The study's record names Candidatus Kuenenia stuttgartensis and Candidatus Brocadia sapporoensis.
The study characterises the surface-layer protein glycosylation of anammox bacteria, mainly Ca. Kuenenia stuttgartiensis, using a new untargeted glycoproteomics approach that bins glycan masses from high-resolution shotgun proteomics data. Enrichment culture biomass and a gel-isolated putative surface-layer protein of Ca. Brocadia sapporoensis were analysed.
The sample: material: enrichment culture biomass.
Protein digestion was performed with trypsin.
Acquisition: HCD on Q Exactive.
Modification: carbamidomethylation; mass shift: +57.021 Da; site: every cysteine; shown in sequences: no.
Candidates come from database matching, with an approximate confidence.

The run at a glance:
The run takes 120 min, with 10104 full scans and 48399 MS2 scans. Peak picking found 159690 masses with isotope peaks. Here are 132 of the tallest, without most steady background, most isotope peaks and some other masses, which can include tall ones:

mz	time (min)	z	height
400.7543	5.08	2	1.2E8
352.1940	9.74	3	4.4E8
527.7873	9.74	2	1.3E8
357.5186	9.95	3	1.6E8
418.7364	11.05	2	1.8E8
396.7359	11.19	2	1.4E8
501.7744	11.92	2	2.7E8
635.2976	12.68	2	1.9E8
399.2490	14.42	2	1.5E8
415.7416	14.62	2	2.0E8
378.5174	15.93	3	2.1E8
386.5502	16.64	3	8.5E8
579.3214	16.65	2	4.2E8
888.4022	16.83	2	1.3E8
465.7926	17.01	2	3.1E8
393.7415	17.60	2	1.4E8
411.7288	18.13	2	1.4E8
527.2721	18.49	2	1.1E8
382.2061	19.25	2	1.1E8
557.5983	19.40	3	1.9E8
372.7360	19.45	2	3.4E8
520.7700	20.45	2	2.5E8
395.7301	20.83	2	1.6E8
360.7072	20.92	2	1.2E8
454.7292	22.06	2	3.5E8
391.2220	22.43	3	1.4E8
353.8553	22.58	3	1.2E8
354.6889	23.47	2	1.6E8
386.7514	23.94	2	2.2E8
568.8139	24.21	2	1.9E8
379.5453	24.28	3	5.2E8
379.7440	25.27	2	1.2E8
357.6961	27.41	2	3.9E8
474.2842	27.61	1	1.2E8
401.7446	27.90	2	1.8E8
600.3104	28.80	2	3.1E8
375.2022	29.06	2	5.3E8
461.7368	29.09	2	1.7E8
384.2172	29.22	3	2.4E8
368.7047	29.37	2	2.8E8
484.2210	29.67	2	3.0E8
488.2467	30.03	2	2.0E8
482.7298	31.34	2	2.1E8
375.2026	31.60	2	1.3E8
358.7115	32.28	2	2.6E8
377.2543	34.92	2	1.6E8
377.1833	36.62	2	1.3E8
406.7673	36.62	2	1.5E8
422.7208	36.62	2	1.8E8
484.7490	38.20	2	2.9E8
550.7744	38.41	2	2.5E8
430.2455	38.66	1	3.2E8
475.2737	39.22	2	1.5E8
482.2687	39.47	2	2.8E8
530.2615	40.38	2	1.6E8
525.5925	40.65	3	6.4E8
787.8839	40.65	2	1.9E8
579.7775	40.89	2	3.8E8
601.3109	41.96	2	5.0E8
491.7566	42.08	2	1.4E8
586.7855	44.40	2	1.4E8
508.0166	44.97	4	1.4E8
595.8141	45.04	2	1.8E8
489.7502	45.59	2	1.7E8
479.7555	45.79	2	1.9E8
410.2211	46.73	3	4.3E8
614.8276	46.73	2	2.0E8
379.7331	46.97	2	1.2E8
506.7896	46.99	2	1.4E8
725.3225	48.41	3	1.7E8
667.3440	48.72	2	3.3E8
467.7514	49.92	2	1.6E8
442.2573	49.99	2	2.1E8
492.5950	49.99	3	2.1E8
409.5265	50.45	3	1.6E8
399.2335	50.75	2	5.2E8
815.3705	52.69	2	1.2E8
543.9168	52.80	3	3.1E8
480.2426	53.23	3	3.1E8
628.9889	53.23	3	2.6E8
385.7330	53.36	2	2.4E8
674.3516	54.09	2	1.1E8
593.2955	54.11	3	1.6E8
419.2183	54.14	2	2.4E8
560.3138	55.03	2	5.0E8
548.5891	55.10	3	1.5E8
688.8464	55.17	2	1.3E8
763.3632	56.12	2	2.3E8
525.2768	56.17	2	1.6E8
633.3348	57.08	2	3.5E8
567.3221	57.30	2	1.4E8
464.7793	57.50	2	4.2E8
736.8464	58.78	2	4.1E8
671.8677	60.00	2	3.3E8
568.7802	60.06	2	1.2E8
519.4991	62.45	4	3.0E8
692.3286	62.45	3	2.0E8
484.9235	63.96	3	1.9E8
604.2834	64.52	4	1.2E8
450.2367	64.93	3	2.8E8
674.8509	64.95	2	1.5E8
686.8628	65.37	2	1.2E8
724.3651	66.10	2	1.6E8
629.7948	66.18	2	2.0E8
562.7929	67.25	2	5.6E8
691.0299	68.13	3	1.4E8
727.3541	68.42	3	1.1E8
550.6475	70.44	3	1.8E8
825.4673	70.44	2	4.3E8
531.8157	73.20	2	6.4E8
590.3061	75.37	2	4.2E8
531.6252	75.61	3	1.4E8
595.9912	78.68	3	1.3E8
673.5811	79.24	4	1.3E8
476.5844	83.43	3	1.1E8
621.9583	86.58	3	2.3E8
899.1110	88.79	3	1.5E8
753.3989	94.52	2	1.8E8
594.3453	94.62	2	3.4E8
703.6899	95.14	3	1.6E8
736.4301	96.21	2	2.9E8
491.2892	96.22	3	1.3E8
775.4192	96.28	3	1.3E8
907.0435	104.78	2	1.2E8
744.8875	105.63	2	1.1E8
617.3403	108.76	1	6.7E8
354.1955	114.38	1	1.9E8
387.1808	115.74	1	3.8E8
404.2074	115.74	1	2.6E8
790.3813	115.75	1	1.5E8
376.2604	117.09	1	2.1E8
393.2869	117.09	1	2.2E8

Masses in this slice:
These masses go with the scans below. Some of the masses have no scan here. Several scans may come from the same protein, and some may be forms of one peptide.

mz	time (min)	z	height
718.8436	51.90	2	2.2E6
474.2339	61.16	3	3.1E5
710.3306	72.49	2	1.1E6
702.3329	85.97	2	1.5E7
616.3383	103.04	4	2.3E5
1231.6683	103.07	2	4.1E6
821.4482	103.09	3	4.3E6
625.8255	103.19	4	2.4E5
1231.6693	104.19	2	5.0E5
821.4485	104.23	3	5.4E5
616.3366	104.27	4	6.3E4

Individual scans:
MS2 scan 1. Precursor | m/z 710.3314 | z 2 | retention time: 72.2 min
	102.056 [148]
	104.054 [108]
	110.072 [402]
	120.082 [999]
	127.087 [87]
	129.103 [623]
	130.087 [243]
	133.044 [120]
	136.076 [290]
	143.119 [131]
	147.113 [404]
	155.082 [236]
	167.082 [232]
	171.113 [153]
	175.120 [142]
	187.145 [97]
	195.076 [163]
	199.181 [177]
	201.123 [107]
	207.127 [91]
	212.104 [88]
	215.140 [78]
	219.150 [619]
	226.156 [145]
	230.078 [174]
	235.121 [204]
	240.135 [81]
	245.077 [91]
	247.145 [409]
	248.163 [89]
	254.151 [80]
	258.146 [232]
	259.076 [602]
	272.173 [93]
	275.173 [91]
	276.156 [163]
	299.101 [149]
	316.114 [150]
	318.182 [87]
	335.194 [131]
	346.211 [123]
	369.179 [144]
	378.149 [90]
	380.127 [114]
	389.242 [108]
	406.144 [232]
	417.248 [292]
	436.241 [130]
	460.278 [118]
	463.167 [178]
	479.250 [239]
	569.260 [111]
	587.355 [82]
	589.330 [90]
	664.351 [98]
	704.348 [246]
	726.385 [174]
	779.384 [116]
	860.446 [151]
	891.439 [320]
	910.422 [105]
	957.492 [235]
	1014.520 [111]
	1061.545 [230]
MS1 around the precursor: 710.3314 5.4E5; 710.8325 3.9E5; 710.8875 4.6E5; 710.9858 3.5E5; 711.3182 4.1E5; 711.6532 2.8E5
Annotated peaks: immonium F at 120.082, y1-H2O at 129.103, b2 at 259.076, y1 at 147.113, y6 at 704.348, y1-NH3 at 130.087, y9(2+) at 479.250, y9 at 957.492, b3 at 406.144, y2-H2O at 258.146, b4 at 463.167, y2 at 276.156, b2-CH4SO at 195.076, y8 at 860.446, int(DEA) at 316.114, immonium E at 102.056, int(PGVD) at 369.179, y4 at 460.278, y10 at 1014.520, int(PGVDEA) at 569.260, y3 at 389.242, immonium M at 104.054, a3 at 378.149, int(GPG) at 212.104, int(PGV) at 254.151
Proposed peptides:
* [Gln->pyro-Glu]-QM[Oxidation]FGPGVDEAIEK: 0.99
Protein: Nitrite oxidoreductase subunit B (narH, Q1PZD5, Kuenenia stuttgartiensis)

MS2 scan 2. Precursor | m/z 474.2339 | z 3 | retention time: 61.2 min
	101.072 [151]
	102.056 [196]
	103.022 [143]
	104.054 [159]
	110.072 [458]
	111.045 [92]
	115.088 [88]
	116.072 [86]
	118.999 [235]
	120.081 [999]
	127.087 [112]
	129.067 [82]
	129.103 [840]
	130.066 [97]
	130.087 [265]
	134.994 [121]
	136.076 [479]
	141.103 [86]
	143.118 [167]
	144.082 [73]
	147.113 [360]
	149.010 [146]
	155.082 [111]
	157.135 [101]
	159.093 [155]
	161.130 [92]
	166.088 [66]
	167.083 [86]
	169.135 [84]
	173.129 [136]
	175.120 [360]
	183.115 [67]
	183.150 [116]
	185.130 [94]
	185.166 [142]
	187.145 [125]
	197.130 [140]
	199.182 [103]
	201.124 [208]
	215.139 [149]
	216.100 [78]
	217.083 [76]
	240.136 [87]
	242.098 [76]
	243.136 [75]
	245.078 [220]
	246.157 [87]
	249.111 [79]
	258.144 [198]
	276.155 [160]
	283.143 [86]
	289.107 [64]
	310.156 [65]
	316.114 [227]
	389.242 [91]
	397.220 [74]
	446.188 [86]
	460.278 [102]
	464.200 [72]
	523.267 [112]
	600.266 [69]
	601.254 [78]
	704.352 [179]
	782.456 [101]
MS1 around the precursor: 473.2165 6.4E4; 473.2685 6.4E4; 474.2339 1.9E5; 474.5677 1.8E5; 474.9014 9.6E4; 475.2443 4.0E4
Relative to scan 1, the neutral mass is about 1.03 Da heavier. Recurring here: scan 1's y1, y2, y3, y4 and y6. Moved by the same mass: that scan's b4 to 464.200.
Annotated peaks: immonium F at 120.081, y1-H2O at 129.103, y1 at 147.113, y1-NH3 at 130.087, int(DEA) at 316.114, y2-H2O at 258.144, immonium E at 102.056, y6 at 704.352, y2 at 276.155, immonium M at 104.054, a1 at 101.072, y4 at 460.278, y2-NH3(2+) at 130.066, y3 at 389.242, b4-H2O at 446.188, b6-NH3 at 601.254, b2-H2O at 242.098, b4 at 464.200, b6-H2O at 600.266
Proposed peptides:
* QMFGPGVDEAIEK: 0.99
Protein: Nitrite oxidoreductase subunit B (narH, Q1PZD5, Kuenenia stuttgartiensis)

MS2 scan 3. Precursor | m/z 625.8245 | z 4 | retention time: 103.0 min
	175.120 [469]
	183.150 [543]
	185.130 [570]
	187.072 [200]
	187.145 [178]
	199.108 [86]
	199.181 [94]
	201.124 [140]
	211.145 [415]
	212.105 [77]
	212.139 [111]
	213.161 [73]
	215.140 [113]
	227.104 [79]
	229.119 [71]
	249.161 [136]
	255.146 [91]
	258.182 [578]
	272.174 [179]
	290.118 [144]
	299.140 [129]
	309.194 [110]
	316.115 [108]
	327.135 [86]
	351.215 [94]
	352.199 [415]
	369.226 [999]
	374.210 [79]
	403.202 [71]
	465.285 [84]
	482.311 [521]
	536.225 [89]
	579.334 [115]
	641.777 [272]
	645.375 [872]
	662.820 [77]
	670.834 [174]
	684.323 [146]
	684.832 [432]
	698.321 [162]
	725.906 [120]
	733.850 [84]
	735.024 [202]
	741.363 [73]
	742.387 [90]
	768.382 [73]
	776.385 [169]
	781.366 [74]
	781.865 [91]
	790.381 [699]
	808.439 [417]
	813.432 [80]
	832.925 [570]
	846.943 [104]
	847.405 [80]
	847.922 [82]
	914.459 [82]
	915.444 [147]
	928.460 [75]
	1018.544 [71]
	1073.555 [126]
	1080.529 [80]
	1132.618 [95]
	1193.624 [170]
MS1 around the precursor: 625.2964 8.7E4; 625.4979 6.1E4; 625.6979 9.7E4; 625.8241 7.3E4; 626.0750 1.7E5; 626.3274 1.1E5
Annotated peaks: y3 at 369.226, y5 at 645.375, b2 at 185.130, y4 at 482.311, y1 at 175.120, y6 at 808.439, y3-NH3 at 352.199, y2 at 272.174, y15(2+) at 915.444, y9 at 1132.618, y3-H2O at 351.215, y2-NH3 at 255.146, y4-NH3 at 465.285, int(PLY) at 374.210, y8-NH3 at 1018.544
Proposed peptides:
* IALPLYPQFGTEPNIYYIPPR, carrying a potassium ion in place of a proton (+37.956 Da) at an undetermined site: 0.40
Protein: Nitrite oxidoreductase subunit B (narH, Q1PZD5, Kuenenia stuttgartiensis), if the peptide is right

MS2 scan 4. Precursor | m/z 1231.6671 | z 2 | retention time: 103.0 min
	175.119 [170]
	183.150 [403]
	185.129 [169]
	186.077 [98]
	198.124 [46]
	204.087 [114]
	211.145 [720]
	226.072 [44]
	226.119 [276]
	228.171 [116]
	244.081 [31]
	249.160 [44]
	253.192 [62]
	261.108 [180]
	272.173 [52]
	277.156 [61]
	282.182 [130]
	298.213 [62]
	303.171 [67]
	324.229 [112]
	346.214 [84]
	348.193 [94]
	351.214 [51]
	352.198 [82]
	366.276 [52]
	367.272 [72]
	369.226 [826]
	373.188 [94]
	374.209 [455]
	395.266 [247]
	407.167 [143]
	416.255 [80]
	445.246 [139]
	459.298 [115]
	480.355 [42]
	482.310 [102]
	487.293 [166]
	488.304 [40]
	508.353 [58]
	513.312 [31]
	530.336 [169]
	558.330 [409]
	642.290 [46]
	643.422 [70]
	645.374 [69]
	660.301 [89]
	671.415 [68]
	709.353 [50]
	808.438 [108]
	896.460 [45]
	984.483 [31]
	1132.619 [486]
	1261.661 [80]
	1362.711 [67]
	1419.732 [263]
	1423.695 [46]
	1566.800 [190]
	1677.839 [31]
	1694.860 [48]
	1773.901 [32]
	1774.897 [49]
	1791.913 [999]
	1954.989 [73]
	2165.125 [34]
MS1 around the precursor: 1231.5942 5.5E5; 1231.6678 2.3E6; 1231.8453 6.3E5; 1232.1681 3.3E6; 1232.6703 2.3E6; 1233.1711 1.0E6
Annotated peaks: y15 at 1791.913, y3 at 369.226, int(LP) at 211.145, y9 at 1132.619, int(PLY) at 374.209, int(LP-CO) at 183.150, int(PQ) at 226.119, y12 at 1419.732, b4 at 395.266, y13 at 1566.800, y1 at 175.119, b2 at 185.129, int(LPLY) at 487.293, int(ALP) at 282.182, int(LPL) at 324.229, y6 at 808.438, y4 at 482.310, int(PQF) at 373.188, int(PQFGTE) at 660.301, y3-NH3 at 352.198, y10 at 1261.661, y16 at 1954.989, a4 at 367.272, a6 at 643.422, y5 at 645.374, b6 at 671.415, y11 at 1362.711, b3 at 298.213, int(LY) at 277.156, b5 at 508.353, y2 at 272.173, y3-H2O at 351.214, y15-NH3 at 1774.897, y14 at 1694.860, int(PQ-CO) at 198.124, y15(2+) at 896.460, int(LY-CO) at 249.160, a5 at 480.355, y18 at 2165.125, y15-H2O at 1773.901, y14-NH3 at 1677.839
Proposed peptides:
* IALPLYPQFGTEPNIYYIPPR: 0.99
Protein: Nitrite oxidoreductase subunit B (narH, Q1PZD5, Kuenenia stuttgartiensis)

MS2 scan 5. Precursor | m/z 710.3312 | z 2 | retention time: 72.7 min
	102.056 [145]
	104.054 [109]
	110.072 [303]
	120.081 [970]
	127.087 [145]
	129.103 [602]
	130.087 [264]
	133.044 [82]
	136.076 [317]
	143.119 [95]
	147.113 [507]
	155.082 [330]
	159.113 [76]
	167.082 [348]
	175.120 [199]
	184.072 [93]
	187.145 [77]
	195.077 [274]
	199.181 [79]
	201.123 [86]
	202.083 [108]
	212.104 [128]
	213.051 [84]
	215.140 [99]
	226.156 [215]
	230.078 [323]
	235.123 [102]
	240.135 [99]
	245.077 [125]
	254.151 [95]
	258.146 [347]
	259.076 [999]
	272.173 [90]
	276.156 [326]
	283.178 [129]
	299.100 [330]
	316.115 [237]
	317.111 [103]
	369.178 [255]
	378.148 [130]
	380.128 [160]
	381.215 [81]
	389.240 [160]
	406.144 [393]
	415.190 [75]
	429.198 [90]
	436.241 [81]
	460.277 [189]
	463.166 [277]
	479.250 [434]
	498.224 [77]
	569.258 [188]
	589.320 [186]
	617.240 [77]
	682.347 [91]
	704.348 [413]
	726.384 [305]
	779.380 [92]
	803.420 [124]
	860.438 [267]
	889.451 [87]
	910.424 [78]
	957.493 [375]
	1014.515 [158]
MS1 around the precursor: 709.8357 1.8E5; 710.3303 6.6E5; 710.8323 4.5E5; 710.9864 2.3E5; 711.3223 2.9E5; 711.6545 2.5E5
The same precursor as scan 1 and at about the same time. The peaks in common include that scan's y2, y3, y4, y6, y8, y9, y9(2+) and y10.
Annotated peaks: b2 at 259.076, immonium F at 120.081, y1-H2O at 129.103, y1 at 147.113, y9(2+) at 479.250, y6 at 704.348, b3 at 406.144, y9 at 957.493, y2-H2O at 258.146, int(GP) at 155.082, y2 at 276.156, b4 at 463.166, b2-CH4SO at 195.077, y8 at 860.438, y1-NH3 at 130.087, int(PGVD) at 369.178, int(DEA) at 316.115, y4 at 460.277, int(PGVDEA) at 569.258, y5 at 589.320, y3 at 389.240, y10 at 1014.515, immonium E at 102.056, int(GP-CO) at 127.087, a3 at 378.148, int(GPG) at 212.104, int(DE) at 245.077, y7 at 803.420, immonium M at 104.054, int(PGV) at 254.151, int(DEAI) at 429.198, b6 at 617.240, int(PGVDE) at 498.224
Proposed peptides:
* [Gln->pyro-Glu]-QM[Oxidation]FGPGVDEAIEK: 0.99
Protein: Nitrite oxidoreductase subunit B (narH, Q1PZD5, Kuenenia stuttgartiensis)

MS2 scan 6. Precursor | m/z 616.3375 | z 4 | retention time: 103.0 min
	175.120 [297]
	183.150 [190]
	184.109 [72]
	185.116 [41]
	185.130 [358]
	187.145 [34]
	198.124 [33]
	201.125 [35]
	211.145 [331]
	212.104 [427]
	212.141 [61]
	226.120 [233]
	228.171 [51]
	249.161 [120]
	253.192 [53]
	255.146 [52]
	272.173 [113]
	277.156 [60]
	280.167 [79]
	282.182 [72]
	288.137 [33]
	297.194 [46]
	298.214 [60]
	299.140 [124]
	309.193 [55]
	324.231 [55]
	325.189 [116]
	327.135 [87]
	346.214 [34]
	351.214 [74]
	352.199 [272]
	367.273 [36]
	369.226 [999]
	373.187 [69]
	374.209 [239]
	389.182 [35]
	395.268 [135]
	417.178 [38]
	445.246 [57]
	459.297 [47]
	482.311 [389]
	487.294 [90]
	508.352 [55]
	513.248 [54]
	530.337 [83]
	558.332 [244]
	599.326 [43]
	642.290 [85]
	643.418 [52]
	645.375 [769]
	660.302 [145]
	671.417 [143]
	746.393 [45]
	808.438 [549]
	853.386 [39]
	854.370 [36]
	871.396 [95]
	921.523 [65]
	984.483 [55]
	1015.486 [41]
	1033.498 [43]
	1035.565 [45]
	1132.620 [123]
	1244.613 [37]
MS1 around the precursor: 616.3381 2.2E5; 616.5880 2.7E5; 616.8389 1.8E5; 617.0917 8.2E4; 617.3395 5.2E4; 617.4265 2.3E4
Same neutral mass as scan 4, in a different charge state and at about the same time. Shared peaks include that scan's b6, y1, y2, y3, y4, y5, y6 and y9.
Annotated peaks: y3 at 369.226, y5 at 645.375, y6 at 808.438, int(PN) at 212.104, y4 at 482.311, b2 at 185.130, int(LP) at 211.145, y1 at 175.120, y3-NH3 at 352.199, int(PLY) at 374.209, int(PQ) at 226.120, int(LP-CO) at 183.150, int(PQFGTE) at 660.302, b6 at 671.417, b4 at 395.268, int(YY-CO) at 299.140, y9 at 1132.620, int(LY-CO) at 249.161, int(PNI) at 325.189, y2 at 272.173, int(LPLY) at 487.294, int(YY) at 327.135, y3-H2O at 351.214, int(PN-CO) at 184.109, int(ALP) at 282.182, int(PQF) at 373.187, y7 at 921.523, b3 at 298.214, int(LY) at 277.156, b5 at 508.352, int(LPL) at 324.231, a6 at 643.418, y2-NH3 at 255.146, int(PLYPQF) at 746.393, y8 at 1035.565, int(PLYPQ) at 599.326, y3(2+) at 185.116, a4 at 367.273, int(YPQ) at 389.182, int(PQ-CO) at 198.124
Proposed peptides:
* IALPLYPQFGTEPNIYYIPPR: 0.99
Protein: Nitrite oxidoreductase subunit B (narH, Q1PZD5, Kuenenia stuttgartiensis)

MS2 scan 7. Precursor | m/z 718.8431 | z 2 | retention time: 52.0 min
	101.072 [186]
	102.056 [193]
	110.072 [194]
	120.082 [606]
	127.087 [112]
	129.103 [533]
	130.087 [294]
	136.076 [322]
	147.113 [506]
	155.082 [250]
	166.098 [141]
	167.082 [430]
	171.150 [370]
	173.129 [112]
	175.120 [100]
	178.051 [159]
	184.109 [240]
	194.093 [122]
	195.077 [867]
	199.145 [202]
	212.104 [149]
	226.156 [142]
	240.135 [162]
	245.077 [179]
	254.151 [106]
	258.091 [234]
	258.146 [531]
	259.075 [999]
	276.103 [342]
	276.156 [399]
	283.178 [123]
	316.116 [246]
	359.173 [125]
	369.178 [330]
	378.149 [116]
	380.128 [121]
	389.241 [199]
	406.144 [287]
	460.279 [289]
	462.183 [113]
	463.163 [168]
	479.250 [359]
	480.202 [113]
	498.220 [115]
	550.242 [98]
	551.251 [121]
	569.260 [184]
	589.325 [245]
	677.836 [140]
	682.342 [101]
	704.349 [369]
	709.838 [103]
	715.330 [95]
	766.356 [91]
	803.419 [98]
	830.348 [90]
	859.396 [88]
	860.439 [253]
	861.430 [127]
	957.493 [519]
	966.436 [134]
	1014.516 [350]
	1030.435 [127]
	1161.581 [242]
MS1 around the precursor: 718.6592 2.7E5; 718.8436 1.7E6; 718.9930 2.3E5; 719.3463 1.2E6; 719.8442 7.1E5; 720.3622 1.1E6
Against scan 2, this peptide measures about 15.99 Da heavier. The peaks in common include that scan's y1, y2, y3, y4 and y6.
Annotated peaks: b2-NH3 at 259.075, immonium F at 120.082, y1-H2O at 129.103, y2-H2O at 258.146, y9 at 957.493, y1 at 147.113, y2 at 276.156, y6 at 704.349, y9(2+) at 479.250, y10 at 1014.516, b2 at 276.103, int(PGVD) at 369.178, y1-NH3 at 130.087, y4 at 460.279, b3-NH3 at 406.144, y8 at 860.439, int(GP) at 155.082, int(DEA) at 316.116, y5 at 589.325, y11 at 1161.581, b2-H2O at 258.091, y3 at 389.241, immonium E at 102.056, a1 at 101.072, int(PGVDEA) at 569.260, int(DE) at 245.077, b4-NH3 at 463.163, b2-CH4SO at 212.104, b10-H2O at 1030.435, b3-CH4SO at 359.173, int(PGVDE) at 498.220, b4-H2O at 462.183, int(GP-CO) at 127.087, int(PGV) at 254.151, p-H2O(2+) at 709.838, y7 at 803.419, b7-H2O at 715.330, b8-H2O at 830.348
Proposed peptides:
* QM[Oxidation]FGPGVDEAIEK: 0.99
Protein: Nitrite oxidoreductase subunit B (narH, Q1PZD5, Kuenenia stuttgartiensis)

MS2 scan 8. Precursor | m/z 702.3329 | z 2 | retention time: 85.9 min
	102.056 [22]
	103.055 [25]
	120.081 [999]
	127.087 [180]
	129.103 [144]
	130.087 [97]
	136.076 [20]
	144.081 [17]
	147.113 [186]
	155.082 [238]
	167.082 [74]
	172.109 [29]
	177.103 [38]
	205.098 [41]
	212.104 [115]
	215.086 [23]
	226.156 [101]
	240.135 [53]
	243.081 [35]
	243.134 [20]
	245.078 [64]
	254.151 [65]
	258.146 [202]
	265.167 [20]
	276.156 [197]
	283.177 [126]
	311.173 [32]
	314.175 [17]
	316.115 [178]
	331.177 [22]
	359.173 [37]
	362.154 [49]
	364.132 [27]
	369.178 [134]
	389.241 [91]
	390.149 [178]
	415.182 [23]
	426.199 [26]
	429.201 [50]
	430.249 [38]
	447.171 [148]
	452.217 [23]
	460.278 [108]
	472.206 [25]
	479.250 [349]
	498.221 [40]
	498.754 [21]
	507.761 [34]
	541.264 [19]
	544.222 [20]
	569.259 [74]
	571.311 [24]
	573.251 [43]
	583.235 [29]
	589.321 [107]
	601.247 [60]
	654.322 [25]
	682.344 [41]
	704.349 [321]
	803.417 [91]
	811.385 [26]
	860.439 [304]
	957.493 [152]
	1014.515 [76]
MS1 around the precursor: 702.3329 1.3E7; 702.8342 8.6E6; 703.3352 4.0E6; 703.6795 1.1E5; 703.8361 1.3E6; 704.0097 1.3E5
Compared with scan 5, this peptide measures about 16.00 Da lighter. Recurring here: that scan's y4, y5, y6, y7, y8, y9, y9(2+) and y10. Shifted by that mass: scan 5's b2 to 243.081, b3 to 390.149, b4 to 447.171, b6 to 601.247.
Annotated peaks: immonium F at 120.081, y9(2+) at 479.250, y6 at 704.349, y8 at 860.439, int(GP) at 155.082, y2-H2O at 258.146, y2 at 276.156, y1 at 147.113, int(GP-CO) at 127.087, b3 at 390.149, int(DEA) at 316.115, y9 at 957.493, b4 at 447.171, y1-H2O at 129.103, int(PGVD) at 369.178, int(GPG) at 212.104, y4 at 460.278, y5 at 589.321, y1-NH3 at 130.087, y7 at 803.417, y3 at 389.241, y10 at 1014.515, int(PGVDEA) at 569.259, int(PGV) at 254.151, int(DE) at 245.078, b6 at 601.247, int(DEAI) at 429.201, a3 at 362.154, a6 at 573.251, int(FG) at 205.098, int(PGVDE) at 498.221, int(FG-CO) at 177.103, int(FGPG) at 359.173, b2 at 243.081, y10(2+) at 507.761, int(GPGV) at 311.173, b6-H2O at 583.235, y5-H2O at 571.311, int(VDEA) at 415.182, a2 at 215.086, immonium E at 102.056, y10-H2O(2+) at 498.754, int(IE) at 243.134, b5 at 544.222
Proposed peptides:
* [Gln->pyro-Glu]-QMFGPGVDEAIEK: 0.99
Protein: Nitrite oxidoreductase subunit B (narH, Q1PZD5, Kuenenia stuttgartiensis)

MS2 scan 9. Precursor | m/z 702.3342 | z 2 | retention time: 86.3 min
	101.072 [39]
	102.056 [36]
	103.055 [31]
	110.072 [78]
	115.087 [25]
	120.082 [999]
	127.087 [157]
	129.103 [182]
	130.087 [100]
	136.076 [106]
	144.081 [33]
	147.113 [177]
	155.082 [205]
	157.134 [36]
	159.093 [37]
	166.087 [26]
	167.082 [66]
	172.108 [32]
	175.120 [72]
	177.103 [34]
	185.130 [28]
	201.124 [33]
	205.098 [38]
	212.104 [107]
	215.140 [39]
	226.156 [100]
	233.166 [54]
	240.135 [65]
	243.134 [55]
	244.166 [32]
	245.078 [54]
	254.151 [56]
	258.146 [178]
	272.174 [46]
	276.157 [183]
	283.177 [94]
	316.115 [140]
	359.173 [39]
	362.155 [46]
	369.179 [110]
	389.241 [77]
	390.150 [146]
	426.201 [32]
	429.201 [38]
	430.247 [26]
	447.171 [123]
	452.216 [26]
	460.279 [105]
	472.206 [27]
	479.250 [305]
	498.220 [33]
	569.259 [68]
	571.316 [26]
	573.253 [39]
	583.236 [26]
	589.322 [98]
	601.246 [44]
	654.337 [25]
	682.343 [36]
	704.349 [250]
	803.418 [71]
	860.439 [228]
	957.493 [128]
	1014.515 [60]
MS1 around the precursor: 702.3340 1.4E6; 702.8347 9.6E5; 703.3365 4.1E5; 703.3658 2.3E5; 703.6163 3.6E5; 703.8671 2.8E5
The same precursor as scan 8 and at about the same time. Recurring here: that scan's y4, y5, y6, y7, y8, y9, y9(2+) and y10.
Annotated peaks: immonium F at 120.082, y9(2+) at 479.250, y6 at 704.349, y8 at 860.439, int(GP) at 155.082, y2 at 276.157, y1-H2O at 129.103, y2-H2O at 258.146, y1 at 147.113, int(GP-CO) at 127.087, b3 at 390.150, int(DEA) at 316.115, y9 at 957.493, b4 at 447.171, int(PGVD) at 369.179, int(GPG) at 212.104, y4 at 460.279, y1-NH3 at 130.087, y5 at 589.322, y3 at 389.241, y7 at 803.418, int(PGVDEA) at 569.259, y10 at 1014.515, int(PGV) at 254.151, int(IE) at 243.134, int(DE) at 245.078, a3 at 362.155, b6 at 601.246, int(IE-CO) at 215.140, int(FGPG) at 359.173, immonium Q at 101.072, a6 at 573.253, int(DEAI) at 429.201, int(FG) at 205.098, int(AI-CO) at 157.134, immonium E at 102.056, int(FG-CO) at 177.103, int(PGVDE) at 498.220, int(AI) at 185.130, b6-H2O at 583.236, y5-H2O at 571.316
Proposed peptides:
* [Gln->pyro-Glu]-QMFGPGVDEAIEK: 0.99
Protein: Nitrite oxidoreductase subunit B (narH, Q1PZD5, Kuenenia stuttgartiensis)

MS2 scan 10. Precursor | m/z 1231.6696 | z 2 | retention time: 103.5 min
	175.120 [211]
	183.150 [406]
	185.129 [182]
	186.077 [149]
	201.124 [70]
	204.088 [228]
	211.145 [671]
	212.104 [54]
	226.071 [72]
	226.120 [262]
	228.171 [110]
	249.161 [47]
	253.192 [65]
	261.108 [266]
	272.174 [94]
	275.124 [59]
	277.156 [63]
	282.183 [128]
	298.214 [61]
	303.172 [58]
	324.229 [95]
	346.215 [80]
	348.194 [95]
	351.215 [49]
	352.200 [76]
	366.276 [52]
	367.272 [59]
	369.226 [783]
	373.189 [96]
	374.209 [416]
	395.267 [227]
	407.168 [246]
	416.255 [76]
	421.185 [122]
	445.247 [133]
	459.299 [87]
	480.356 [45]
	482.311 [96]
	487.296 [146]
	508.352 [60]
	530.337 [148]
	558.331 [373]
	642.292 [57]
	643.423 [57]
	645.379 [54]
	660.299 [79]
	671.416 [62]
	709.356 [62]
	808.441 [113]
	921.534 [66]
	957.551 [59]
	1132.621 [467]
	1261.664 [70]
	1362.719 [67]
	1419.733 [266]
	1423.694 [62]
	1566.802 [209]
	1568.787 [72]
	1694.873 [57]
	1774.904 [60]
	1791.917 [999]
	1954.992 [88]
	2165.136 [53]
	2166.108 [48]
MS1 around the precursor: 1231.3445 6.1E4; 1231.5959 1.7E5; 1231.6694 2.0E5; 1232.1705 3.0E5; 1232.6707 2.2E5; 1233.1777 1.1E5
Same neutral mass as scan 6, at another charge and at about the same time. Recurring here: that scan's b6, y1, y2, y3, y4, y5, y6 and y9.
Annotated peaks: y15 at 1791.917, y3 at 369.226, int(LP) at 211.145, y9 at 1132.621, int(PLY) at 374.209, int(LP-CO) at 183.150, y12 at 1419.733, int(PQ) at 226.120, b4 at 395.267, y1 at 175.120, y13 at 1566.802, b2 at 185.129, int(LPLY) at 487.296, int(ALP) at 282.183, y6 at 808.441, y4 at 482.311, int(PQF) at 373.189, int(LPL) at 324.229, y2 at 272.174, y16 at 1954.992, int(PQFGTE) at 660.299, y3-NH3 at 352.200, y10 at 1261.664, y11 at 1362.719, int(LY) at 277.156, b6 at 671.416, b3 at 298.214, b5 at 508.352, y15-NH3 at 1774.904, a4 at 367.272, a6 at 643.423, y14 at 1694.873, y5 at 645.379, int(PN) at 212.104, y18 at 2165.136, y3-H2O at 351.215, int(LY-CO) at 249.161, a5 at 480.356
Proposed peptides:
* IALPLYPQFGTEPNIYYIPPR: 0.99
Protein: Nitrite oxidoreductase subunit B (narH, Q1PZD5, Kuenenia stuttgartiensis)

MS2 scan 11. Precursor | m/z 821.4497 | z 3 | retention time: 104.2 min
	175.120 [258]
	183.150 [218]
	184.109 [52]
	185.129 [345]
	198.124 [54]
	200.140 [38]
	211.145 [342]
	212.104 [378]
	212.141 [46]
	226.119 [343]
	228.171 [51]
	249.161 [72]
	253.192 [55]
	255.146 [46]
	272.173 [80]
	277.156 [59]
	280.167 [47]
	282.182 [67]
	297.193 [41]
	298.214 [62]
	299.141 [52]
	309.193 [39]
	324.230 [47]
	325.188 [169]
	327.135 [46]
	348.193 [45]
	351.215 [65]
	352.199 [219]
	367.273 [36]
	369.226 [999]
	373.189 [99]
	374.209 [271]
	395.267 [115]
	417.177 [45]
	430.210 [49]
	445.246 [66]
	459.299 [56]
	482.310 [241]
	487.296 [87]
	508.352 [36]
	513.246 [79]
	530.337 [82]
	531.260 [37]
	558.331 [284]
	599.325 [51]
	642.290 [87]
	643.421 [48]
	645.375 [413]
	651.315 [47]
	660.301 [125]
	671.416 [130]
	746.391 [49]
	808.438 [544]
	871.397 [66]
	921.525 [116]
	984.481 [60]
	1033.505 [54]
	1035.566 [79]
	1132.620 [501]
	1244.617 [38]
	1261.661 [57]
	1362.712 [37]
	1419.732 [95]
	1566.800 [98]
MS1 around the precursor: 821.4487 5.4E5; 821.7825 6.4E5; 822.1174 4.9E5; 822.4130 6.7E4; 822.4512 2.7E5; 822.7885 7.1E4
Same neutral mass as scan 10, at another charge. The peaks in common include that scan's y4, y5, y6, y9, y10, y11, y12 and y13.
Annotated peaks: y3 at 369.226, y6 at 808.438, y9 at 1132.620, y5 at 645.375, int(PN) at 212.104, b2 at 185.129, int(PQ) at 226.119, int(LP) at 211.145, int(PLY) at 374.209, y1 at 175.120, y4 at 482.310, y3-NH3 at 352.199, int(LP-CO) at 183.150, int(PNI) at 325.188, b6 at 671.416, int(PQFGTE) at 660.301, y7 at 921.525, b4 at 395.267, int(PQF) at 373.189, y13 at 1566.800, y12 at 1419.732, int(LPLY) at 487.296, y2 at 272.173, y8 at 1035.566, int(LY-CO) at 249.161, int(ALP) at 282.182, y3-H2O at 351.215, b3 at 298.214, int(LY) at 277.156, y10 at 1261.661, int(PQ-CO) at 198.124, int(YY-CO) at 299.141, int(PN-CO) at 184.109, int(PLYPQ) at 599.325, int(PQFG) at 430.210, int(PLYPQF) at 746.391, a6 at 643.421, int(LPL) at 324.230, int(PNIYY) at 651.315, y2-NH3 at 255.146, int(YY) at 327.135, y11 at 1362.712, int(PQFGT) at 531.260, a4 at 367.273, b5 at 508.352
Proposed peptides:
* IALPLYPQFGTEPNIYYIPPR: 0.99
Protein: Nitrite oxidoreductase subunit B (narH, Q1PZD5, Kuenenia stuttgartiensis)

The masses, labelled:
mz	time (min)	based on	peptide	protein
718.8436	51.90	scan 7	QM[Oxidation]FGPGVDEAIEK	narH
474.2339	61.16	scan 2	QMFGPGVDEAIEK	narH
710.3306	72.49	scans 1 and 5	[Gln->pyro-Glu]-QM[Oxidation]FGPGVDEAIEK	narH
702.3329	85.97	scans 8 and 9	[Gln->pyro-Glu]-QMFGPGVDEAIEK	narH
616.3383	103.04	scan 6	IALPLYPQFGTEPNIYYIPPR	narH
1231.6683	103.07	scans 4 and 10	IALPLYPQFGTEPNIYYIPPR	narH
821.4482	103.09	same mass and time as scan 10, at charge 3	IALPLYPQFGTEPNIYYIPPR	narH
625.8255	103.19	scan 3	IALPLYPQFGTEPNIYYIPPR with a potassium ion in place of a proton (+37.956 Da); the site is not settled (only a guess)	narH, if the peptide is right
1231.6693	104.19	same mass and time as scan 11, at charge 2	IALPLYPQFGTEPNIYYIPPR	narH
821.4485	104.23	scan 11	IALPLYPQFGTEPNIYYIPPR	narH
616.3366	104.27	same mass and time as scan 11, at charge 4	IALPLYPQFGTEPNIYYIPPR	narH

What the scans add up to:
- Scans 1, 2, 4, 5, 6, 7, 8, 9, 10 and 11: 2 peptides of Nitrite oxidoreductase subunit B (narH, Q1PZD5, Kuenenia stuttgartiensis). These scans cover residues 289-309 and 318-330 of its 410 residues. Scan 3 may belong here too.